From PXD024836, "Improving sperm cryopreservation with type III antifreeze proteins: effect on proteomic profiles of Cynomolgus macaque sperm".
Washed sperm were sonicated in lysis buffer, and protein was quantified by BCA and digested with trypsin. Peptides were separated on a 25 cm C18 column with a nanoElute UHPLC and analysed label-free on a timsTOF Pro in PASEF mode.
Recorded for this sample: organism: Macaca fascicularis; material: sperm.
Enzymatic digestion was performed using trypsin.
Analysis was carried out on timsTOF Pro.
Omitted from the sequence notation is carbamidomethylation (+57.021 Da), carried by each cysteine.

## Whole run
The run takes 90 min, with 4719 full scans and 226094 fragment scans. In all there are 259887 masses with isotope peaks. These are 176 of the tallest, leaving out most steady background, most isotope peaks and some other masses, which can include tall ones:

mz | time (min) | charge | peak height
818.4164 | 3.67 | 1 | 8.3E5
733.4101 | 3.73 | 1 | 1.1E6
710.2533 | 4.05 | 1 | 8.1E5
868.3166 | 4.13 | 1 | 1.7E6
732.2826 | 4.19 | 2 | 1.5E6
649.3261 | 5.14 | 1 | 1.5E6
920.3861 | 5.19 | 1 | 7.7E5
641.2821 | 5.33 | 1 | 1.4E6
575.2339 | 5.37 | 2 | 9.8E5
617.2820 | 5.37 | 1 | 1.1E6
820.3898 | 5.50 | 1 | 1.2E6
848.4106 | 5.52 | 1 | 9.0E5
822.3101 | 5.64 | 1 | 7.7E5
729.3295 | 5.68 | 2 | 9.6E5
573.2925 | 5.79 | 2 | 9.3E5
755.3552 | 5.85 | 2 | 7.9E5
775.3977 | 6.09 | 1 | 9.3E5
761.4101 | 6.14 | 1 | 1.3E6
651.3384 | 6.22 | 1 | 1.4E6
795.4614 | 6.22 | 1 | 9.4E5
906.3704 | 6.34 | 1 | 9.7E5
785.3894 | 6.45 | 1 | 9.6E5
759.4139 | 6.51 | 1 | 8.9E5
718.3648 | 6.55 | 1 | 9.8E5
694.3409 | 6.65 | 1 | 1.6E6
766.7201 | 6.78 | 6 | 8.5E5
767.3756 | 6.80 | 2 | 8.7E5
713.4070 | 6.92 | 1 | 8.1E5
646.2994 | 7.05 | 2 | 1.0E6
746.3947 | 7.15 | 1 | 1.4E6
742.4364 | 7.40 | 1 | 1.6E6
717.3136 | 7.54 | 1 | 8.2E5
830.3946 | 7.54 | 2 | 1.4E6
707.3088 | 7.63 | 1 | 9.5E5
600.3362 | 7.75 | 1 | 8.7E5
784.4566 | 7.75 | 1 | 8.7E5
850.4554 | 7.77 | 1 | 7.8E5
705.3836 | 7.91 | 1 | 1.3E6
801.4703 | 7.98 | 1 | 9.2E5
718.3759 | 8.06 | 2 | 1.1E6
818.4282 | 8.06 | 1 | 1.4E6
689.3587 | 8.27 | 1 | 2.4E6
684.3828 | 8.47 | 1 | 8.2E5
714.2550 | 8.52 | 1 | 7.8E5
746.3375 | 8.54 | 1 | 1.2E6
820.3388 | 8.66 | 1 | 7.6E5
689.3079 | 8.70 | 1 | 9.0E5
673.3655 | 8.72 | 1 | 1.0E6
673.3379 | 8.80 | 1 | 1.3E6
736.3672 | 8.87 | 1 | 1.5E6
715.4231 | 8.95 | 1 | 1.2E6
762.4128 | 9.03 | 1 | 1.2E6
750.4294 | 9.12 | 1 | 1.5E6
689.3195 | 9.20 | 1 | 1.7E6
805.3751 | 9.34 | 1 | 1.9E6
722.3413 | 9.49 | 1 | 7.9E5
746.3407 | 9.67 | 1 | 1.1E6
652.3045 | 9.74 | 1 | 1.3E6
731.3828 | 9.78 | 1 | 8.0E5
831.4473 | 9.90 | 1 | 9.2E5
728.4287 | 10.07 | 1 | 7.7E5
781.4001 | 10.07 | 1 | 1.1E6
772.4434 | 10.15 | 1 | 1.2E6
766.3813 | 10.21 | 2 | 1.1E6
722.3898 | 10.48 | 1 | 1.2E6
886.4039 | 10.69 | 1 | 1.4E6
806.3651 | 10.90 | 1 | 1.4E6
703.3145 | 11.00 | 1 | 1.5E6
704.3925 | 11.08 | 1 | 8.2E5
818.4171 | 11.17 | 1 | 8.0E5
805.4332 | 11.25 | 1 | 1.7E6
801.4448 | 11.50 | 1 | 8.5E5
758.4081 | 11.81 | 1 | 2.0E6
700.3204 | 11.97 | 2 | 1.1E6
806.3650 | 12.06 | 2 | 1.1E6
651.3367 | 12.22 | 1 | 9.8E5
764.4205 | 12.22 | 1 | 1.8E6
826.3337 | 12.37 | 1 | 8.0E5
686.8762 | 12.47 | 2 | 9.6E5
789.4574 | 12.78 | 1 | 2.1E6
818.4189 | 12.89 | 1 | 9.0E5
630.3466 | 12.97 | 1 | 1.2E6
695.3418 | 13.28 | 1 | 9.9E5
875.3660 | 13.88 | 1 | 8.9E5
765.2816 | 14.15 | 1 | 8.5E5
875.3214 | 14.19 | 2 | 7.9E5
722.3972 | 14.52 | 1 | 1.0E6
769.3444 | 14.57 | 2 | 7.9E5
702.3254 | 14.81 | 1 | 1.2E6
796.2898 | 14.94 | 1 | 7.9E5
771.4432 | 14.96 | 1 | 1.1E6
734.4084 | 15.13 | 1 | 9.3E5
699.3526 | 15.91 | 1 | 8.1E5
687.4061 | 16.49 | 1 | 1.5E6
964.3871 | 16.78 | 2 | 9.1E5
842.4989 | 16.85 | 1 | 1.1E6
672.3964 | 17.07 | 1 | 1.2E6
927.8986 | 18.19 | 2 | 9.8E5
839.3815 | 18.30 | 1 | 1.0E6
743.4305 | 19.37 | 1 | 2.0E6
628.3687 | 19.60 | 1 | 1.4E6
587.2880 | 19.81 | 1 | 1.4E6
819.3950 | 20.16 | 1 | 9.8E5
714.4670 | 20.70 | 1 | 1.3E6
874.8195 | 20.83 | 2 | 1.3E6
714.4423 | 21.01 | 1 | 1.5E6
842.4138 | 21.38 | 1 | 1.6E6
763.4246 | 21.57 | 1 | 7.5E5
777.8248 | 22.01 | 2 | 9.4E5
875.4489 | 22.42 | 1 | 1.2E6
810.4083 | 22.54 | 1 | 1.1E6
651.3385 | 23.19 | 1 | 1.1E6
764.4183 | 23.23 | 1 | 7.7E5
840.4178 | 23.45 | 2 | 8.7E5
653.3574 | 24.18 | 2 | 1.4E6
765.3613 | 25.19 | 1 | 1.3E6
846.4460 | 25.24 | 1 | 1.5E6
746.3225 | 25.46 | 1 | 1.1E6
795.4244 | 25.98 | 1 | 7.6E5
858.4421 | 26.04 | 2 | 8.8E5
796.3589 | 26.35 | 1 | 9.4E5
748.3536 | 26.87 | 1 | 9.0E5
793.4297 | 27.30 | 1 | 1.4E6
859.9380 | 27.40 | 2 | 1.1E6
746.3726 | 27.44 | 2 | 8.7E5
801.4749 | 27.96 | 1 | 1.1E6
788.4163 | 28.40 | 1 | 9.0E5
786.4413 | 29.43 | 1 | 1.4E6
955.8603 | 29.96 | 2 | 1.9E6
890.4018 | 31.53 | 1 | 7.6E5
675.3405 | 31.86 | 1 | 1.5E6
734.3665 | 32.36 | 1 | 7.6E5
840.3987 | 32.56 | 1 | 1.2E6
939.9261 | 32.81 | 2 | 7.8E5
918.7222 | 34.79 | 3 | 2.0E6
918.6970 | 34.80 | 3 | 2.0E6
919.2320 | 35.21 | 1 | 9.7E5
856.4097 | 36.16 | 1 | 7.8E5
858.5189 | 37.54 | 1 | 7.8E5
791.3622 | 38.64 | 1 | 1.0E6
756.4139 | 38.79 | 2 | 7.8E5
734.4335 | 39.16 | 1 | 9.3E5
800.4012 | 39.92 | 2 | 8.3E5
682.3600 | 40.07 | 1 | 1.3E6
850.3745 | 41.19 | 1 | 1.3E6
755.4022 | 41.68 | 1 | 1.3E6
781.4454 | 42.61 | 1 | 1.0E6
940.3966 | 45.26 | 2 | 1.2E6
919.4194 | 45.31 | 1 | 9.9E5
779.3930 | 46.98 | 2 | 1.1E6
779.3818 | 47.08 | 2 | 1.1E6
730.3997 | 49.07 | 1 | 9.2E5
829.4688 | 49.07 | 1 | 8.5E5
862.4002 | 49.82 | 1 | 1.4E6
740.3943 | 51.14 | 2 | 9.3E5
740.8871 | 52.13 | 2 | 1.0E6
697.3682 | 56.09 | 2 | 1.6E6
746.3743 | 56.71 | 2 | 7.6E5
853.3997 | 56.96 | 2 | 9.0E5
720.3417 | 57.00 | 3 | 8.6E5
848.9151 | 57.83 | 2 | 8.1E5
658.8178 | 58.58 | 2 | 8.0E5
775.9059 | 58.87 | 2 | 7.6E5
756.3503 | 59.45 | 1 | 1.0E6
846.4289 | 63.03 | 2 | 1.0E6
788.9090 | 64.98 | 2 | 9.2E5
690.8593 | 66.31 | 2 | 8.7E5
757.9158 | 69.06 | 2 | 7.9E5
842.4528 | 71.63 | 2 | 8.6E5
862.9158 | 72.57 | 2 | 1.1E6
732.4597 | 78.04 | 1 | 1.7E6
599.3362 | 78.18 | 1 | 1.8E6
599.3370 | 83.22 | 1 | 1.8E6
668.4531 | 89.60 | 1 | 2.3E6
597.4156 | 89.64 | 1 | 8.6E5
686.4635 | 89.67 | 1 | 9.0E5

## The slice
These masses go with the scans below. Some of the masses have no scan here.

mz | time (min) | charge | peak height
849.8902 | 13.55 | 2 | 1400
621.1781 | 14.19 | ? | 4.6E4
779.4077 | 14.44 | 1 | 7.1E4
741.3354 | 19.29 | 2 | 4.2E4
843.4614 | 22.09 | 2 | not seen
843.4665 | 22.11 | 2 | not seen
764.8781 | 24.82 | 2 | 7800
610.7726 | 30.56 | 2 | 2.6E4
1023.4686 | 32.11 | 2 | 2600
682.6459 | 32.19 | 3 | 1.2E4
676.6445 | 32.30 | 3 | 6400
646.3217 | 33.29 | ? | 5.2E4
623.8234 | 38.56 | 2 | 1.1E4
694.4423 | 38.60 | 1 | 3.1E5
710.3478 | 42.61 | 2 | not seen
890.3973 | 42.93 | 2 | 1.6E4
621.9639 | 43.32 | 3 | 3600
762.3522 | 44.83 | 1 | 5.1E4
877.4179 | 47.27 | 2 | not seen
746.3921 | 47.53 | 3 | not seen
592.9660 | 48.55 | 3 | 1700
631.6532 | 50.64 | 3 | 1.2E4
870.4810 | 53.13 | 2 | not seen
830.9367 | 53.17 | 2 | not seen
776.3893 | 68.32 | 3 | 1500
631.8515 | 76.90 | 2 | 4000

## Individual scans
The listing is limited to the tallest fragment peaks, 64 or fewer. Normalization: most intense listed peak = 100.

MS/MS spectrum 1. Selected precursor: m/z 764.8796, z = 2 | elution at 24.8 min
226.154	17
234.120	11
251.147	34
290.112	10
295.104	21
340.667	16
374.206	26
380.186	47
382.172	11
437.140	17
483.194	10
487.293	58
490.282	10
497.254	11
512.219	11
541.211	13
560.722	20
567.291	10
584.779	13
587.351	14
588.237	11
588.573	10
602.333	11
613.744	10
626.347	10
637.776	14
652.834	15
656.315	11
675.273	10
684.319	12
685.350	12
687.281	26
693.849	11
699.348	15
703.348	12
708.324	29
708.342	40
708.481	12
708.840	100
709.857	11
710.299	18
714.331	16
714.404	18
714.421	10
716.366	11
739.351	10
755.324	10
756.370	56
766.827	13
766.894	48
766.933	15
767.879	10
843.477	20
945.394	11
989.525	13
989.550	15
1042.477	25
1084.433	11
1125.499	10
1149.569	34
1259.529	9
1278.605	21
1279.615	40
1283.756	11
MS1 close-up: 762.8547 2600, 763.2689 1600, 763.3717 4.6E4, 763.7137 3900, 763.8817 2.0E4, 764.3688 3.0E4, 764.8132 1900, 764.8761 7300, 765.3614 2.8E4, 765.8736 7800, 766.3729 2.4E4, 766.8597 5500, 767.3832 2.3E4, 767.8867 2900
Labelled peaks: y(3) +QAR at 374.206; y(4) +L at 487.293; y(6) +QV at 714.421; y(8) +FQ at 989.550; y(9) +C at 1149.569; y(10) +E at 1278.605; y(11)++ +H at 708.342; b(2) +IH at 251.147; b(3) +E at 380.186; b(5) +CF at 687.281; b(8) +QQV at 1042.477; y(11)-H2O++ at 699.348; prec-NH3++ at 756.370; internal ECF at 437.140
Candidates: {"IHECFQQVLQAR": 0.99}

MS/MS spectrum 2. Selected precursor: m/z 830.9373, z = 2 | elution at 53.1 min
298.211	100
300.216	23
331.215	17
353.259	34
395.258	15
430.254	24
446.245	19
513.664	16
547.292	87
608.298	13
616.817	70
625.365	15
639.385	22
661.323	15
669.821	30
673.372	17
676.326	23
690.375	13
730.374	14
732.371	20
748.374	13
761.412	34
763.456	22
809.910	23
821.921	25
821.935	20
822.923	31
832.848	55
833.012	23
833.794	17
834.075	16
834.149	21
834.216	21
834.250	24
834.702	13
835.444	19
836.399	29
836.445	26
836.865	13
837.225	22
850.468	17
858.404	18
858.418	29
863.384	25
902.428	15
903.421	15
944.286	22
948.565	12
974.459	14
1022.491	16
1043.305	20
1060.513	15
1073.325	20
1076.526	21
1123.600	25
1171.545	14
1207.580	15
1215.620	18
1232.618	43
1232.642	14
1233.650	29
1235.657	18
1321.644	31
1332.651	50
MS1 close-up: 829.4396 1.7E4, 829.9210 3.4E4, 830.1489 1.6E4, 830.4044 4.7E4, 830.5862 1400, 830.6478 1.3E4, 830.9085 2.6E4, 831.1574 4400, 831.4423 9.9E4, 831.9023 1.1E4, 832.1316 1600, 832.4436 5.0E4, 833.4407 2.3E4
Labelled peaks: y(2) +RR at 331.215; y(3) +D at 446.245; y(4) +T at 547.292; y(5) +E at 676.326; y(8) +FQA at 1022.491; y(10) +PL at 1232.642; y(10)++ at 616.817; b(3) +IAL at 298.211; b(6) +MPL at 639.385; y(7)-NH3 at 858.404; y(10)-NH3 at 1215.620; y(10)-NH3++ at 608.298; y(12)-NH3++ at 730.374; prec-H2O++ at 821.935
Candidates: {"IALMPLFQAETDRR": 0.99}

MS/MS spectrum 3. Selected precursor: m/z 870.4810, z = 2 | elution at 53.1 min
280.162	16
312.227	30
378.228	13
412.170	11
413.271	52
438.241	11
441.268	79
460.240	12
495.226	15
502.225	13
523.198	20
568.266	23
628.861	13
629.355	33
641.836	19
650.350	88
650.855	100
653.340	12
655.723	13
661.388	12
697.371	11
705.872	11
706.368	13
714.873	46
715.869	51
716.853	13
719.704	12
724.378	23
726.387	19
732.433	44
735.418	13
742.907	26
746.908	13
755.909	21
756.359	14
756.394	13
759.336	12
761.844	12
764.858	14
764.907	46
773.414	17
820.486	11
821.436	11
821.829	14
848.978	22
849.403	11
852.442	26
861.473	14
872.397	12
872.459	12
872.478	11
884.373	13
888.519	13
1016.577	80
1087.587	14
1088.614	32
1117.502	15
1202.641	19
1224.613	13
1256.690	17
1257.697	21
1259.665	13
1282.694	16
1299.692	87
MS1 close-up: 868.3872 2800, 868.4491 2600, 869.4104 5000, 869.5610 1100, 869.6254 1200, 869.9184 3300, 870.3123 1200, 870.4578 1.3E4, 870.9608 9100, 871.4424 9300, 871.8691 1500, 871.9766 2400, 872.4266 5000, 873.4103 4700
Labelled peaks: y(5) at 661.388; y(6) +A at 732.433; y(8) +GV at 888.519; y(10) +GA at 1016.577; y(12) +DA at 1202.641; y(13) +P at 1299.692; y(13)++ at 650.350; y(14)++ +E at 714.873; b(3) +VLV at 312.227; b(4) +E at 441.268; b(6) +PD at 653.340; b(7) +A at 724.378; b(9) +GA at 852.442; y(13)-NH3++ at 641.836; y(14)-H2O++ at 705.872; b(7)-H2O at 706.368; a(4) at 413.271; prec-H2O++ at 861.473; y(13)++ iso1 at 650.855
Candidates: {"VLVEPDAGAGVAVMK[+43.0058]LK": 0.30, "VLVEPDAGAGVAVMKLK[+43.0058]": 0.05}
These differ only in where the modification sits.

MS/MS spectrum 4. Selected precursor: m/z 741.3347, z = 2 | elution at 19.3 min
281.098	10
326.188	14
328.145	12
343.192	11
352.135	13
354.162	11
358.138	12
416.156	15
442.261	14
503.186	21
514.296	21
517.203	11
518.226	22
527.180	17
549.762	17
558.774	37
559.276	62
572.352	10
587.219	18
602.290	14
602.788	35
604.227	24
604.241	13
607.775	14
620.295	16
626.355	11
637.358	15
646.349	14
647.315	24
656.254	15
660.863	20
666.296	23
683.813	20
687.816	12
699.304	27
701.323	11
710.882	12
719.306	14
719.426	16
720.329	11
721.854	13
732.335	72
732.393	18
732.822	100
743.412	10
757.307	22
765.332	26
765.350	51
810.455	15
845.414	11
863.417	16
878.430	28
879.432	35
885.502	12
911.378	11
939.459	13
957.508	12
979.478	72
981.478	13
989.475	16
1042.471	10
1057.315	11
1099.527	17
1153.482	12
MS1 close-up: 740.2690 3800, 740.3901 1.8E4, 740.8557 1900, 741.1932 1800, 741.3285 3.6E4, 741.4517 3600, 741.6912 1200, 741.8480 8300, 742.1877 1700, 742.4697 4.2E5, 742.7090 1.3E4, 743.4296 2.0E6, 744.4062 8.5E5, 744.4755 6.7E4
Labelled peaks: y(6) at 765.350; y(7) +L at 878.430; y(8) +T at 979.478; y(9)++ +H at 558.774; y(10)++ +S at 602.290; y(11)++ +Y at 683.813; b(4) at 503.186; b(5) +T at 604.241; y(9)-NH3 at 1099.527; y(9)-H2O++ at 549.762; b(6)-H2O at 699.304; prec-H2O++ at 732.335; prec-NH3++ at 732.822
Candidates: {"DYSHTLTCVTER": 0.99}

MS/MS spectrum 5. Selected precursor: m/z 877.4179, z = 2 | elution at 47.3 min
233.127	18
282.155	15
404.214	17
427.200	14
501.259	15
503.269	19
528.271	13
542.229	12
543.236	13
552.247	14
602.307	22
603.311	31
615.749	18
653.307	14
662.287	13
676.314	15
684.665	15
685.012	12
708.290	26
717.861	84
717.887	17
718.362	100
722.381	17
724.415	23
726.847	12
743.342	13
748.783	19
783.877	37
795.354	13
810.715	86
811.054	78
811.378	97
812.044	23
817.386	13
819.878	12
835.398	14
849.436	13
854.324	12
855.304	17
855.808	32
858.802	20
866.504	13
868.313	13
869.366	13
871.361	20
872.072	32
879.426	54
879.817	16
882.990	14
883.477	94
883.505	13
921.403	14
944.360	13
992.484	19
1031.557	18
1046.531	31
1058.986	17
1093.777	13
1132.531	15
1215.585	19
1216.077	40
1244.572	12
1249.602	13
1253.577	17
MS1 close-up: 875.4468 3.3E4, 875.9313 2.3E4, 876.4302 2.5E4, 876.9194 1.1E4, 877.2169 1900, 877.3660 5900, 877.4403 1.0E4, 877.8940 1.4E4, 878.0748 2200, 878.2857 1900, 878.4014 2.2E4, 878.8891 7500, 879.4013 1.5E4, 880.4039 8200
Labelled peaks: y(3) +EQK at 404.214; y(4) +P at 501.259; y(5) +T at 602.307; y(8) +PAL at 883.477; y(9) +Y at 1046.531; y(12)++ +PYQ at 717.861; b(6) at 708.290; b(7) +Y at 871.361; b(11) at 1253.577; b(7)-NH3 at 854.324; y(12)++ iso1 at 718.362
Candidates: {"STMPYQYPALTPEQK": 0.55}

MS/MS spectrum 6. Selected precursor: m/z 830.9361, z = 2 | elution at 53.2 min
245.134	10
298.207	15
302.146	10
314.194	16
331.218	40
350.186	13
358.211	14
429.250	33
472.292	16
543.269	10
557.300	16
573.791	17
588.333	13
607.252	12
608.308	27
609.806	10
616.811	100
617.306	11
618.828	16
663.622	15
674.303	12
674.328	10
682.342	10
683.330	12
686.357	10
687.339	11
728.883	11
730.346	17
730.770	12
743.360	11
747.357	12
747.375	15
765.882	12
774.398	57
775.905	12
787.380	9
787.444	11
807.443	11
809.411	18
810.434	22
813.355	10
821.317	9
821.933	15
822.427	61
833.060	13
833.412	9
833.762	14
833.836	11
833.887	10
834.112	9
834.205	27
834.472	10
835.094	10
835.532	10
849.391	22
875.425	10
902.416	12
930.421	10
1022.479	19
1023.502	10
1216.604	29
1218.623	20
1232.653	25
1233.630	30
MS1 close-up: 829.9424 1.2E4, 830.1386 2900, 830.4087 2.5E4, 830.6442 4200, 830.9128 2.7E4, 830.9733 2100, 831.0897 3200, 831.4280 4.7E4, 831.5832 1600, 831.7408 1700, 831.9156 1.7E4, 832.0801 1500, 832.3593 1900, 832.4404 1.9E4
Same precursor as scan 2 and at about the same time. Recurring here: scan 2's b(3), y(2), y(8), y(10) and y(10)++.
Labelled peaks: y(2) +RR at 331.218; y(6) at 747.375; y(7) +Q at 875.425; y(8) +F at 1022.479; y(10) +PL at 1232.653; y(10)++ at 616.811; y(11)++ +M at 682.342; y(13)++ +AL at 774.398; b(3) +IAL at 298.207; b(4) +M at 429.250; y(2)-NH3 at 314.194; y(6)-NH3 at 730.346; y(10)-NH3++ at 608.308; y(13)-NH3++ at 765.882; prec-H2O++ at 821.933; prec-NH3++ at 822.427; internal PLF at 358.211
Candidates: {"IALMPLFQAETDRR": 0.90}

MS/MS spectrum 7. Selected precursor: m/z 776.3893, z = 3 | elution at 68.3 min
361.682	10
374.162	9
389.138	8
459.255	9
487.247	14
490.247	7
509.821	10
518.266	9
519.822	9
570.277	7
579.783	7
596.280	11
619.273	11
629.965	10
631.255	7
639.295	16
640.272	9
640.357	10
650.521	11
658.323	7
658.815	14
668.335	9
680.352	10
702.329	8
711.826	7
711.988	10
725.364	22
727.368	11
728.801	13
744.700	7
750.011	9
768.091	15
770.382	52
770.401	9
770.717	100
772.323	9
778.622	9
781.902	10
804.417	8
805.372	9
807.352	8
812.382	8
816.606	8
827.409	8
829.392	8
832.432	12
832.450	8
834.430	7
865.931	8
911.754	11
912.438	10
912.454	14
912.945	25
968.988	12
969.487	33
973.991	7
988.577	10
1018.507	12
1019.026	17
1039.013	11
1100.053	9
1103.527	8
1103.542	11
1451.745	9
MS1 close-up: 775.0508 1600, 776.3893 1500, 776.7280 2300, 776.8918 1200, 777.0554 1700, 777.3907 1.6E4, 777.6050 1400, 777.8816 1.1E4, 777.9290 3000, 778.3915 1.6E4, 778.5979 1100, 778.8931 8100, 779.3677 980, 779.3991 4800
Labelled peaks: y(13)++ at 725.364; y(14)++ +L at 781.902; y(15)++ +T at 832.432; y(16)++ +C at 912.454; y(17)++ +L at 968.988; y(19)++ +YV at 1100.053; y(12)-NH3++ at 668.335; b(4)-NH3 at 487.247; prec-H2O+++ at 770.382; prec-NH3+++ at 770.717
Candidates: {"QYVLCTLPHITTFDFSGVTK": 0.90}

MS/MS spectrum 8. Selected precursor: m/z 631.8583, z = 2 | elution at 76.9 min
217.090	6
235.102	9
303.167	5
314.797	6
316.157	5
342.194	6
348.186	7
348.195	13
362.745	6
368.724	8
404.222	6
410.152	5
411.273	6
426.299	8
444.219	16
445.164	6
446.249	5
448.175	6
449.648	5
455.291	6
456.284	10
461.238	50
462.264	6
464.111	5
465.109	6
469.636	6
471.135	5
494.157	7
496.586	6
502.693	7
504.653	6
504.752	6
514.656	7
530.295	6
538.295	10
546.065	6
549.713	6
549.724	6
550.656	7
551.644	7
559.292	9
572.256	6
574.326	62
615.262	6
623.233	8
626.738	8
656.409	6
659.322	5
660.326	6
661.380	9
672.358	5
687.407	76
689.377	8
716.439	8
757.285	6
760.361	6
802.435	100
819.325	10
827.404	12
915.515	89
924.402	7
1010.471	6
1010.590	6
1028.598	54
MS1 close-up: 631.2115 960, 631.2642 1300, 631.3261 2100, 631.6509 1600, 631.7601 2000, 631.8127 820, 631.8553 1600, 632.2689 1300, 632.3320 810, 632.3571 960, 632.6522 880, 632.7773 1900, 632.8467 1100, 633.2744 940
Labelled peaks: y(4) at 404.222; y(5) +G at 461.238; y(6) +L at 574.326; y(7) +L at 687.407; y(8) +D at 802.435; y(9) +L at 915.515; y(10) +L at 1028.598; b(2) +SF at 235.102; b(3) +L at 348.195; b(6) +LDL at 689.377; y(3)-NH3 at 316.157; y(5)-NH3 at 444.219; y(10)-H2O at 1010.590; a(6) at 661.380
Candidates: {"SFLLDLLGATGR": 0.90}

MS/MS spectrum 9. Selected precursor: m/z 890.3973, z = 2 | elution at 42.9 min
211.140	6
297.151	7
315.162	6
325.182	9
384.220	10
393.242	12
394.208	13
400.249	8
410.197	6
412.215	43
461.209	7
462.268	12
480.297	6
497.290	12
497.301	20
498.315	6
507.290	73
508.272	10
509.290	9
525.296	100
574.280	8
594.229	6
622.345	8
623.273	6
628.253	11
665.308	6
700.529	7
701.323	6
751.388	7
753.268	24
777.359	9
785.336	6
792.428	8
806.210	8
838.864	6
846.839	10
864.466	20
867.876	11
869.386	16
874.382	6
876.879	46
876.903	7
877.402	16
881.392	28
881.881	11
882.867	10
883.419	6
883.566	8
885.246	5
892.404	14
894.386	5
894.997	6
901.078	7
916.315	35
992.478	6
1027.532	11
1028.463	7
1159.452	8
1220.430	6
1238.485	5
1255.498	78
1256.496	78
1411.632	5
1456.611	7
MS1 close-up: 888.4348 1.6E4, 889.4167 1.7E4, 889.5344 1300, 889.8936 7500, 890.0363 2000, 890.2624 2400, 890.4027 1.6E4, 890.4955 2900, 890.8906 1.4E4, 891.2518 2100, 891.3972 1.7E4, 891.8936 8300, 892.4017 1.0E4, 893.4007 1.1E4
Labelled peaks: y(5) at 753.268; y(6) +Y at 916.315; y(9) +PEL at 1255.498; y(9)++ at 628.253; y(12)++ +NSL at 785.336; b(2) +PL at 211.140; b(3) +N at 325.182; b(4) +S at 412.215; b(5) +L at 525.296; b(6) +P at 622.345; b(7) +E at 751.388; b(8) +L at 864.466; b(9) +Y at 1027.532; y(9)-NH3 at 1238.485; b(4)-H2O at 394.208; b(5)-H2O at 507.290; b(5)-NH3 at 508.272; a(4) at 384.220; a(5) at 497.301; prec-H2O++ at 881.392; prec-NH3++ at 881.881; internal LNS-H2O at 297.151; internal LNS at 315.162; y(9) iso1 at 1256.496
Candidates: {"PLNSLPELYCCEER": 0.99}

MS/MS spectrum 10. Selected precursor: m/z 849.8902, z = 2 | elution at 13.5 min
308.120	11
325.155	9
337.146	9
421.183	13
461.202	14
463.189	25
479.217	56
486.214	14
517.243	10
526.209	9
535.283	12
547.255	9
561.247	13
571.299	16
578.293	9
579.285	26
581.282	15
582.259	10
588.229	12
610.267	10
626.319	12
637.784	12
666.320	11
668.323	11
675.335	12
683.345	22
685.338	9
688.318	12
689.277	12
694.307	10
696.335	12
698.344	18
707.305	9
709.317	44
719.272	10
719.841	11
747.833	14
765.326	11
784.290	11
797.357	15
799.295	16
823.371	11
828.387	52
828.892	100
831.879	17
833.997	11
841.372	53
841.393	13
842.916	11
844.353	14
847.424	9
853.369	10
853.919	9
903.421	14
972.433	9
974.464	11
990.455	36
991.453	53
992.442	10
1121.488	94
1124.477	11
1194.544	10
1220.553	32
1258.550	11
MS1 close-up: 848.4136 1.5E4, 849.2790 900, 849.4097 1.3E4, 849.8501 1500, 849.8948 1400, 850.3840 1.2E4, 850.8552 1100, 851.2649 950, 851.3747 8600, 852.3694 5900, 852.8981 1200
Labelled peaks: y(6) at 626.319; y(7) +G at 683.345; y(9) +GY at 903.421; y(10) +S at 990.455; y(11) +M at 1121.488; y(11)++ at 561.247; y(12) +V at 1220.553; y(13)++ +K[+43.0058] at 696.335; b(3) +SGY at 308.120; b(4) +K[+43.0058] at 479.217; b(5) +V at 578.293; b(6) +M at 709.317; b(8) +SG at 853.369; y(7)-NH3 at 666.320; y(8)-H2O at 828.387; y(10)-H2O at 972.433; y(15)-H2O++ at 797.357; b(4)-H2O at 461.202; prec-NH3++ at 841.393
Candidates: {"SGYK[+43.0058]VMSGYGGTSPHK": 0.40}

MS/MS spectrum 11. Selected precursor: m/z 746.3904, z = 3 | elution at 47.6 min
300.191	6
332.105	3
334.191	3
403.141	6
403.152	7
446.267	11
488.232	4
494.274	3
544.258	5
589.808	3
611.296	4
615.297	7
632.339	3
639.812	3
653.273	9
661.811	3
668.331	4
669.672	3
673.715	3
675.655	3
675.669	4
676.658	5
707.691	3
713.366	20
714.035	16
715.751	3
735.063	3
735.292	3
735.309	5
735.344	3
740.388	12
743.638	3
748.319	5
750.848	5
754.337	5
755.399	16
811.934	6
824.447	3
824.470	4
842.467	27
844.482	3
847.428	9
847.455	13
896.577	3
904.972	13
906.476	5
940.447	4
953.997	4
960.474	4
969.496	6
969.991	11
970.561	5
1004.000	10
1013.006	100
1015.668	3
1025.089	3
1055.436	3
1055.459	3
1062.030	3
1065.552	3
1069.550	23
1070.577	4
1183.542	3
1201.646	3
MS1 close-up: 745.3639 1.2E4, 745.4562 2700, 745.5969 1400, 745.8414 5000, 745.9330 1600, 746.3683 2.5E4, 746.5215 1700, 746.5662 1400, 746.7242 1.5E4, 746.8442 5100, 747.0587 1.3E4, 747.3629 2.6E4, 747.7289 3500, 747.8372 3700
Labelled peaks: y(3) +LWK at 446.267; y(5) +GE at 632.339; y(7) +PL at 842.467; y(8) +K at 970.561; y(13)++ at 755.399; y(14)++ +I at 811.934; y(15)++ +A at 847.455; y(16)++ +D at 904.972; y(17)++ +E at 969.496; y(18)++ +S at 1013.006; y(19)++ +L at 1069.550; y(19)+++ at 713.366; b(3) +VLS at 300.191; b(5) +ED at 544.258; b(6) +A at 615.297; y(7)-H2O at 824.470; y(17)-H2O++ at 960.474; y(18)-H2O++ at 1004.000; b(8)-H2O at 847.428; prec-H2O+++ at 740.388; internal SED at 332.105; internal SEDA at 403.141; y(17)++ iso1 at 969.991
Candidates: {"VLSEDAIHTATEKPLGELWK": 0.99}

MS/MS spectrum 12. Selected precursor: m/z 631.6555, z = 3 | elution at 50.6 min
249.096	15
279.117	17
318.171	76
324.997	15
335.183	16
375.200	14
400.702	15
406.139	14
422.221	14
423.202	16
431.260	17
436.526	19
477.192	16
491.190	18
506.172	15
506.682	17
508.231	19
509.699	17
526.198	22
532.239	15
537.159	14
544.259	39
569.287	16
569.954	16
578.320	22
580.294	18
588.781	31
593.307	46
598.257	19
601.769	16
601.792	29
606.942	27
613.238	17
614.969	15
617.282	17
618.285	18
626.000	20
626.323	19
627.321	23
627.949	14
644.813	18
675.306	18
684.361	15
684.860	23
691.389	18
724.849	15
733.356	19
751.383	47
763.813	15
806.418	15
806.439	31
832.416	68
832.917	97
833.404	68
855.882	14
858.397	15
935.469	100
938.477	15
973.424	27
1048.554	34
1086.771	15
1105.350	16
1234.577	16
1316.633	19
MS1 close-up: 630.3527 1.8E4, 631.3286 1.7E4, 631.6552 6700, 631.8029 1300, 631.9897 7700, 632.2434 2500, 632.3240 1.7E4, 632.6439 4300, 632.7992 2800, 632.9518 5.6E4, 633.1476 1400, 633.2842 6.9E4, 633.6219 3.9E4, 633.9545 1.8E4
Labelled peaks: y(3) +GNK at 318.171; y(4) +I at 431.260; y(5) +F at 578.320; y(7) +DL at 806.439; y(8) +E at 935.469; y(9) +L at 1048.554; y(10)++ +H at 593.307; y(14)++ at 832.416; b(4) at 508.231; b(7)++ +SLH at 423.202; b(9)++ +LE at 544.259; b(10)++ +D at 601.792; y(12)-H2O++ at 684.361; y(12)-NH3++ at 684.860; b(3)-H2O at 375.200; y(14)++ iso1 at 832.917
Candidates: {"TKYDSLHLEDLFIGNK": 0.99}

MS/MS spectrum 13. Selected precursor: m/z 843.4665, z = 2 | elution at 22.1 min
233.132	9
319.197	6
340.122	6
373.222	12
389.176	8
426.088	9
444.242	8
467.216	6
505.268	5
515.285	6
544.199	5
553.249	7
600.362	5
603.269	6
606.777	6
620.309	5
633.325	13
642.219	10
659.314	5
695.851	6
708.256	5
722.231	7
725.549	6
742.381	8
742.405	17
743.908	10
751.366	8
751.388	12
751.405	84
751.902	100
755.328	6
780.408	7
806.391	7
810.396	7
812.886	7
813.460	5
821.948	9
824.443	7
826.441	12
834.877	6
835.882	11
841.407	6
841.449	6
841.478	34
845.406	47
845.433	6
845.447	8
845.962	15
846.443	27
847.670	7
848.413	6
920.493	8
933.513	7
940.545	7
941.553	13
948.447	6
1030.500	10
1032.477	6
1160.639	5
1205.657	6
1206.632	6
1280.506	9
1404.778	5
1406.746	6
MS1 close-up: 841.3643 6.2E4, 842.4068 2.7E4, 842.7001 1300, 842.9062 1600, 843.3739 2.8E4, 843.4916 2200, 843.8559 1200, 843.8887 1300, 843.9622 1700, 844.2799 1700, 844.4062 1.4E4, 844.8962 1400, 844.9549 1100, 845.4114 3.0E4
Labelled peaks: y(3) +PTR at 373.222; y(8) at 841.478; y(9) +V at 940.545; y(13) at 1404.778; y(14)++ +P at 751.405; b(8) at 845.447; y(8)-NH3 at 824.443; y(11)-H2O at 1160.639; y(14)-H2O++ at 742.405; y(14)++ iso1 at 751.902
Candidates: {"ALPPETHVVVAAQPTR": 0.90}

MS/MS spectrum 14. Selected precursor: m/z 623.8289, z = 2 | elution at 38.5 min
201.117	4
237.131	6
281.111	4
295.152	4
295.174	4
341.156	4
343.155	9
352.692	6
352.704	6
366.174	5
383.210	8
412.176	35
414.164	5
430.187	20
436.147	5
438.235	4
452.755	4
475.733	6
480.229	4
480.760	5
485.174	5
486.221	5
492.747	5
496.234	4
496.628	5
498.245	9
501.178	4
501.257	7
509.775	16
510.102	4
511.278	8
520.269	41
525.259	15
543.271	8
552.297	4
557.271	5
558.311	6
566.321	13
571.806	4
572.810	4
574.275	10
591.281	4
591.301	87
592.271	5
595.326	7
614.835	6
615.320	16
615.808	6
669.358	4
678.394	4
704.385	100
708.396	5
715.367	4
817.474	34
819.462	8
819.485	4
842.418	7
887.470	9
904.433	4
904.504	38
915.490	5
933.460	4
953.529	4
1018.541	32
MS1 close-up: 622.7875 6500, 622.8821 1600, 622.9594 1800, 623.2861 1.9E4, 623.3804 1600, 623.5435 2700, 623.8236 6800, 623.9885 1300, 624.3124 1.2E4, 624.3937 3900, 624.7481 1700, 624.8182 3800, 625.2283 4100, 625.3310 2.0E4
Labelled peaks: y(3) +AHR at 383.210; y(4) +H at 520.269; y(5) +A at 591.301; y(6) +I at 704.385; y(6)++ at 352.704; y(7) +L at 817.474; y(8) +S at 904.504; y(8)++ at 452.755; y(9) +N at 1018.541; y(9)++ at 509.775; y(10)++ +L at 566.321; b(3) +DLN at 343.155; b(4) +S at 430.187; b(5) +L at 543.271; y(2)-NH3 at 295.152; y(5)-NH3 at 574.275; y(8)-NH3 at 887.470; y(9)-NH3++ at 501.257; b(4)-H2O at 412.176; b(5)-H2O at 525.259; prec-H2O++ at 614.835; prec-NH3++ at 615.320
Candidates: {"DLNSLIAHAHR": 0.99}

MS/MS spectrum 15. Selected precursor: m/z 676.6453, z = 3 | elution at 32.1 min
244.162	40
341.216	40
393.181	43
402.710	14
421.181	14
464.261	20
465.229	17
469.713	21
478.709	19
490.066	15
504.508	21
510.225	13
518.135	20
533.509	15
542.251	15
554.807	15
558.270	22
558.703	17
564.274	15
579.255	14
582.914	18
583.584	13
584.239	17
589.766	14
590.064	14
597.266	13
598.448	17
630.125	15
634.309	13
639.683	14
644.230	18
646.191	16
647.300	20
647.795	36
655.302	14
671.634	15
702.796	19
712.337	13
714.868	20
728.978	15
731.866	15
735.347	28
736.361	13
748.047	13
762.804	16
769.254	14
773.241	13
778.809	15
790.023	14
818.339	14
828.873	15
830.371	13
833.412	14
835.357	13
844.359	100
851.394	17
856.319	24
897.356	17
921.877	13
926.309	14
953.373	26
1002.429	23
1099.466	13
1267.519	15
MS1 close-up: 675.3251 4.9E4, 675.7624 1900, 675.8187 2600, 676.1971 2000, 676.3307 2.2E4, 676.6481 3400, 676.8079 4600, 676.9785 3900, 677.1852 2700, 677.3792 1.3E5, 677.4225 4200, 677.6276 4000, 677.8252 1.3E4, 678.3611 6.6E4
Labelled peaks: y(2) +PK at 244.162; y(3) +P at 341.216; y(8) at 1002.429; y(9) +P at 1099.466; y(11)++ +PP at 647.300; b(4) at 421.181; b(6) +WK at 735.347; b(8)++ +PP at 465.229; b(14)++ at 844.359; y(10)-H2O++ at 589.766; b(11)-NH3++ at 655.302; b(12)-H2O++ at 712.337; b(14)-H2O++ at 835.357; a(4) at 393.181
Candidates: {"[-18.0106]-ETAHWKPPPWNDMDPPK": 0.35}

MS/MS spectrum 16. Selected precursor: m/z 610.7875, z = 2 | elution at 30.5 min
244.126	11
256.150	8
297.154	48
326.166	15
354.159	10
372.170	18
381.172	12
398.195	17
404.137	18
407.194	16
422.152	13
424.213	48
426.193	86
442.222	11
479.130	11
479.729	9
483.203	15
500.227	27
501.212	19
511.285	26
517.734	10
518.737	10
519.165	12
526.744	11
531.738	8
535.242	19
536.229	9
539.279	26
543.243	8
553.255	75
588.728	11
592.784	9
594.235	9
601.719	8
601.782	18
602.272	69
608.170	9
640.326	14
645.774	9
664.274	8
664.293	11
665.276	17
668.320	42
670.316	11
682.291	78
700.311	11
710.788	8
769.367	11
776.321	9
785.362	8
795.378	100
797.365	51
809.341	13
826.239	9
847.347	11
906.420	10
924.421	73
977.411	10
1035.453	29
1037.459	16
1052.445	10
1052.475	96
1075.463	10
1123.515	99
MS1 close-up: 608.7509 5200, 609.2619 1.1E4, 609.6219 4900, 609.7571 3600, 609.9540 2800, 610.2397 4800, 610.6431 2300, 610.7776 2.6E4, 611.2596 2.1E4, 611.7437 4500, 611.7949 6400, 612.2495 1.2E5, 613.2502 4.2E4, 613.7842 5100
Labelled peaks: y(3) +YNK at 424.213; y(4) +E at 553.255; y(5) +E at 682.291; y(6) +L at 795.378; y(6)++ at 398.195; y(7) +E at 924.421; y(8) +Q at 1052.475; y(8)++ at 526.744; y(9) +A at 1123.515; b(3) +PAQ at 297.154; b(4) +E at 426.193; b(5) +L at 539.279; b(6) +E at 668.320; b(7) +E at 797.365; y(2)-NH3 at 244.126; y(3)-NH3 at 407.194; y(4)-H2O at 535.242; y(4)-NH3 at 536.229; y(5)-H2O at 664.293; y(5)-NH3 at 665.276; y(7)-H2O at 906.420; y(8)-NH3 at 1035.453; y(8)-H2O++ at 517.734; a(5) at 511.285; a(6) at 640.326; a(7) at 769.367; prec-H2O++ at 601.782; prec-NH3++ at 602.272; internal ELE at 372.170; internal EEY at 422.152; internal AQEL at 442.222; internal QELE at 500.227; internal ELEE at 501.212
Candidates: {"PAQELEEYNK": 0.99}

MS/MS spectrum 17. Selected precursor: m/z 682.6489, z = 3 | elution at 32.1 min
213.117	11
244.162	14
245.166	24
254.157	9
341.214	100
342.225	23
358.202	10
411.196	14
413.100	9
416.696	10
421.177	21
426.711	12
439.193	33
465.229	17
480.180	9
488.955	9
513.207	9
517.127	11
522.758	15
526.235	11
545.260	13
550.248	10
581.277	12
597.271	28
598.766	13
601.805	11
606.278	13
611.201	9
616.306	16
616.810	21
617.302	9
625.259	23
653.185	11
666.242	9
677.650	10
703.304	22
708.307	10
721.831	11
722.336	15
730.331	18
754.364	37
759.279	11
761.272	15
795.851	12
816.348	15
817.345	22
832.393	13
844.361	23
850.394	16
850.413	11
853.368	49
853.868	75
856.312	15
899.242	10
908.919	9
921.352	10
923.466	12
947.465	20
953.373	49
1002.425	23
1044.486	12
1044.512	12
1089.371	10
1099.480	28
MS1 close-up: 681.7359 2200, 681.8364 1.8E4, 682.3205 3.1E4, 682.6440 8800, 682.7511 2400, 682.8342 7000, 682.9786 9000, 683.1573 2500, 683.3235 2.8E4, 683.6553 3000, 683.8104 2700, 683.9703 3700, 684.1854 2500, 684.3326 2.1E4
Labelled peaks: y(2) +PK at 244.162; y(3) +P at 341.214; y(7) at 816.348; y(8) +W at 1002.425; y(9) +P at 1099.480; y(9)++ at 550.248; y(10)++ +P at 598.766; b(4) at 439.193; b(5) +W at 625.259; b(7) +KP at 850.413; b(8) +P at 947.465; b(9) +P at 1044.512; b(9)++ at 522.758; b(12)++ +WND at 730.331; b(13)++ +M at 795.851; b(14)++ +D at 853.368; b(4)-H2O at 421.177; b(7)-H2O at 832.393; b(8)-H2O++ at 465.229; b(12)-NH3++ at 721.831; b(14)-H2O++ at 844.361; a(4) at 411.196; a(5) at 597.271; internal PWND at 513.207; b(12)-NH3++ iso1 at 722.336; b(14)++ iso1 at 853.868
Candidates: {"ETAHWKPPPWNDMDPPK": 0.99}

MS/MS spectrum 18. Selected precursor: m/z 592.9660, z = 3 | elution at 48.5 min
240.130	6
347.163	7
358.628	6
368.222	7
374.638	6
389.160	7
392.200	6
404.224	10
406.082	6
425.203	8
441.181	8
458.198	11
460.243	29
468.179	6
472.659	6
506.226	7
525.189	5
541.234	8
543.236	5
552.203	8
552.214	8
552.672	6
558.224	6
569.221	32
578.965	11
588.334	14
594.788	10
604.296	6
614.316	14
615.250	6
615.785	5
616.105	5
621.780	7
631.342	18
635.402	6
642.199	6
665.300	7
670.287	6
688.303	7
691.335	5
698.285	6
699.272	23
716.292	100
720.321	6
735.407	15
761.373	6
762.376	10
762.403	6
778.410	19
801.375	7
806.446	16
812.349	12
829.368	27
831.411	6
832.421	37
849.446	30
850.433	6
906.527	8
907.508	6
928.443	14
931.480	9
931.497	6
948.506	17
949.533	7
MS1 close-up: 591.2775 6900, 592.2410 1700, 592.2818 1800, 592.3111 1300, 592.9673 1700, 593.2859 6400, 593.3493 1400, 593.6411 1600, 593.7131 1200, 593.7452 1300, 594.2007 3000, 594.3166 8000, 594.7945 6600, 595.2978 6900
Labelled peaks: y(4) at 460.243; y(5) +K[+43.0058] at 631.342; y(6) +F at 778.410; y(7) +A at 849.446; y(8) +V at 948.506; b(5) at 569.221; b(6) +F at 716.292; b(7) +L at 829.368; b(8) +V at 928.443; y(5)-NH3 at 614.316; y(6)-NH3 at 761.373; y(7)-NH3 at 832.421; y(8)-NH3 at 931.497; b(5)-NH3 at 552.203; b(6)-H2O at 698.285; b(6)-NH3 at 699.272; b(7)-NH3 at 812.349; a(7) at 801.375; internal HSDQ at 468.179
Candidates: {"THSDQFLVAFK[+43.0058]EVGR": 0.90}

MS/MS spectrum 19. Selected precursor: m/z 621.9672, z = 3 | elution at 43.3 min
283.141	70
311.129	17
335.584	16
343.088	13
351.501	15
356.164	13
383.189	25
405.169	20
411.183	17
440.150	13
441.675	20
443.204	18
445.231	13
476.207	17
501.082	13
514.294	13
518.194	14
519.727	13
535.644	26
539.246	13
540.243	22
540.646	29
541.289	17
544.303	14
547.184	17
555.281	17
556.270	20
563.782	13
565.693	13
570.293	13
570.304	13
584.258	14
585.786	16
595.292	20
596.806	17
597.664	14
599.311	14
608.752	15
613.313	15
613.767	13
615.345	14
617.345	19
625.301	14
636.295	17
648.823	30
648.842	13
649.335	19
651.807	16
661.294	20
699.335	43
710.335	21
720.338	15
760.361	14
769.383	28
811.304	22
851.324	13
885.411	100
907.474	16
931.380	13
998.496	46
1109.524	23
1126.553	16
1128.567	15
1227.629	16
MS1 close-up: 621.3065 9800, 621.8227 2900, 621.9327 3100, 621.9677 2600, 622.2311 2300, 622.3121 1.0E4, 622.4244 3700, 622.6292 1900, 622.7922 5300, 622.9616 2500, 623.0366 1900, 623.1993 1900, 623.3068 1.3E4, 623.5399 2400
Labelled peaks: y(5) at 570.293; y(6) +E at 699.335; y(7) +W at 885.411; y(8) +L at 998.496; y(9) +Q at 1126.553; y(9)++ at 563.782; y(10)++ +V at 613.313; y(9)-NH3 at 1109.524; a(2) at 283.141; internal FQEA at 476.207
Candidates: {"YFQEAVQLWEAHQSK": 0.99}

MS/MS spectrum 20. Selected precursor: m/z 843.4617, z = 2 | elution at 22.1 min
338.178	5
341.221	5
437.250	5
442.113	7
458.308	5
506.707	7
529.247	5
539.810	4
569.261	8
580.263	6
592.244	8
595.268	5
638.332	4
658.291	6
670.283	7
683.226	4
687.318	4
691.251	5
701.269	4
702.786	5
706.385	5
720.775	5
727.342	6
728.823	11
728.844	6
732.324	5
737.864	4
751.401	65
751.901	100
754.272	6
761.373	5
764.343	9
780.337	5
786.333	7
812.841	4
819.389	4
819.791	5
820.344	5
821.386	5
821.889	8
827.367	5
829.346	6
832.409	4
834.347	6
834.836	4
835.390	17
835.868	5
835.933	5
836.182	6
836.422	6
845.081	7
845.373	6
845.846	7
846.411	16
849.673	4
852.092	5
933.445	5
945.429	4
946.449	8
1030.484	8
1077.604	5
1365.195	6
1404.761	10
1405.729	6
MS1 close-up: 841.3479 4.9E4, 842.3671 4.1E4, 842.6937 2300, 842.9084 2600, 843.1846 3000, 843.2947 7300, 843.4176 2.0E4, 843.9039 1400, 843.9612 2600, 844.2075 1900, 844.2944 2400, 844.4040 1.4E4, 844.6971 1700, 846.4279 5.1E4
Labelled peaks: y(10) at 1077.604; y(13) +PET at 1404.761; y(14)++ +P at 751.401; y(14)++ iso1 at 751.901
Candidates: {"ALPPETHVVVAAQPTR": 0.60}

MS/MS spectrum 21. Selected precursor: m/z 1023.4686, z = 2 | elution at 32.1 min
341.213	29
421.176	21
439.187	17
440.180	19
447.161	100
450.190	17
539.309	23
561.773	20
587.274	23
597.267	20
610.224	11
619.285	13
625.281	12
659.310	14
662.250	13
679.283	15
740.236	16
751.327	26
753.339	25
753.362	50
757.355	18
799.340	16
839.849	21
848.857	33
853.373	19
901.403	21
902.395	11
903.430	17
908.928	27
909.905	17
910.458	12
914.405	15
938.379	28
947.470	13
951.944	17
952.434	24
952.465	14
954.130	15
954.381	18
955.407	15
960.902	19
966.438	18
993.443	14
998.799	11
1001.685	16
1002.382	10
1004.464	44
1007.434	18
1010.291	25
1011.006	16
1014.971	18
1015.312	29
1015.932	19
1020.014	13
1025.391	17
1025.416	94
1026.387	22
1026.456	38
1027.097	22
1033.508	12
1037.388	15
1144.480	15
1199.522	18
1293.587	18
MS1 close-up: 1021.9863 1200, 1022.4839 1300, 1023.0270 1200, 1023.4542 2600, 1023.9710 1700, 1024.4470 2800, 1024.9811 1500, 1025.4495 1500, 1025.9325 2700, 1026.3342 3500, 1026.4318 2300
The same neutral mass as scan 17, in a different charge state and at about the same time. The peaks in common include scan 17's b(4), b(8), b(14)++ and y(3).
Labelled peaks: y(3) +PPK at 341.213; y(5) +MD at 587.274; y(11) at 1293.587; b(4) at 439.187; b(5) +W at 625.281; b(6) +K at 753.362; b(8) +PP at 947.470; b(14)++ at 853.373; y(7)-NH3 at 799.340; b(4)-H2O at 421.176; prec-NH3++ at 1014.971
Candidates: {"ETAHWKPPPWNDMDPPK": 0.90}

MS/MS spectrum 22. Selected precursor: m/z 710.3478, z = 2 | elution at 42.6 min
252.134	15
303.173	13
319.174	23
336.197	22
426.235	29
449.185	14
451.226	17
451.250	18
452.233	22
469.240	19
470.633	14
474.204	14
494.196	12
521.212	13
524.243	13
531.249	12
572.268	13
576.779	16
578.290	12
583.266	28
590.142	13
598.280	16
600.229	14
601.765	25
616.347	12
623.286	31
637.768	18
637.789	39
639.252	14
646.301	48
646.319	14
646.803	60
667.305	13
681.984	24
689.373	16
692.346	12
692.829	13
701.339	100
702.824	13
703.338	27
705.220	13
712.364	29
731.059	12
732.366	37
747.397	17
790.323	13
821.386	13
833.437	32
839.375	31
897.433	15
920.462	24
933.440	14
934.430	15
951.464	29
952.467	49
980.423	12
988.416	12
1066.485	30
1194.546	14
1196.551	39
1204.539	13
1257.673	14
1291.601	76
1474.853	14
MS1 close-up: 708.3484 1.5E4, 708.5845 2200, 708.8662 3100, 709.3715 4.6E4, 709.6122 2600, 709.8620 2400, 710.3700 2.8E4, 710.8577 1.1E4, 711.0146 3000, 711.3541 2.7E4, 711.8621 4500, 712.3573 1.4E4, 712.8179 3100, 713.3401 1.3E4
Labelled peaks: y(2) +QR at 303.173; y(4) +QF at 578.290; y(7) +LEM at 951.464; y(8) +D at 1066.485; y(9) +Q at 1194.546; y(10) +P at 1291.601; y(10)++ at 646.301; b(4) at 469.240; b(10)++ at 623.286; y(7)-H2O at 933.440; y(7)-NH3 at 934.430; y(10)-NH3++ at 637.789; b(3)-H2O at 336.197; b(4)-H2O at 451.226; prec-H2O++ at 701.339; internal PQDLE at 583.266; y(10)++ iso1 at 646.803
Candidates: {"KPQDLEMQFQR": 0.99}

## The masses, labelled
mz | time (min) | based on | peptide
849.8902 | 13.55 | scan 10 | SGYK[+43.0058]VMSGYGGTSPHK (only a guess)
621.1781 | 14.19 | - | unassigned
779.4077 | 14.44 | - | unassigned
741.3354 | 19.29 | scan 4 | DYSHTLTCVTER
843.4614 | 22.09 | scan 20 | ALPPETHVVVAAQPTR (uncertain)
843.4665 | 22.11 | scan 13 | ALPPETHVVVAAQPTR
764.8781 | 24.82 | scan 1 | IHECFQQVLQAR
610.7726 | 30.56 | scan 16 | PAQELEEYNK
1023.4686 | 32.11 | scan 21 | ETAHWKPPPWNDMDPPK
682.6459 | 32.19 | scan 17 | ETAHWKPPPWNDMDPPK
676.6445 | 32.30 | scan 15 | [-18.0106]-ETAHWKPPPWNDMDPPK (only a guess)
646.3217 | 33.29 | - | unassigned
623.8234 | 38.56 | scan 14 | DLNSLIAHAHR
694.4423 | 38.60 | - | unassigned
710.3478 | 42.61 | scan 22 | KPQDLEMQFQR
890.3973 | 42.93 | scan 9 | PLNSLPELYCCEER
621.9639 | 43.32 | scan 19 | YFQEAVQLWEAHQSK
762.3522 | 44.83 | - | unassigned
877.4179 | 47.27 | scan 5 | STMPYQYPALTPEQK (uncertain)
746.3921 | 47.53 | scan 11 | VLSEDAIHTATEKPLGELWK
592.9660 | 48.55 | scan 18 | THSDQFLVAFK[+43.0058]EVGR
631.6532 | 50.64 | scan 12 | TKYDSLHLEDLFIGNK
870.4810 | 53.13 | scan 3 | VLVEPDAGAGVAVMK[+43.0058]LK (only a guess)
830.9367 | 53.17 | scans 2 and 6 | IALMPLFQAETDRR
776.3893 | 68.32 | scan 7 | QYVLCTLPHITTFDFSGVTK
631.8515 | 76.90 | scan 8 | SFLLDLLGATGR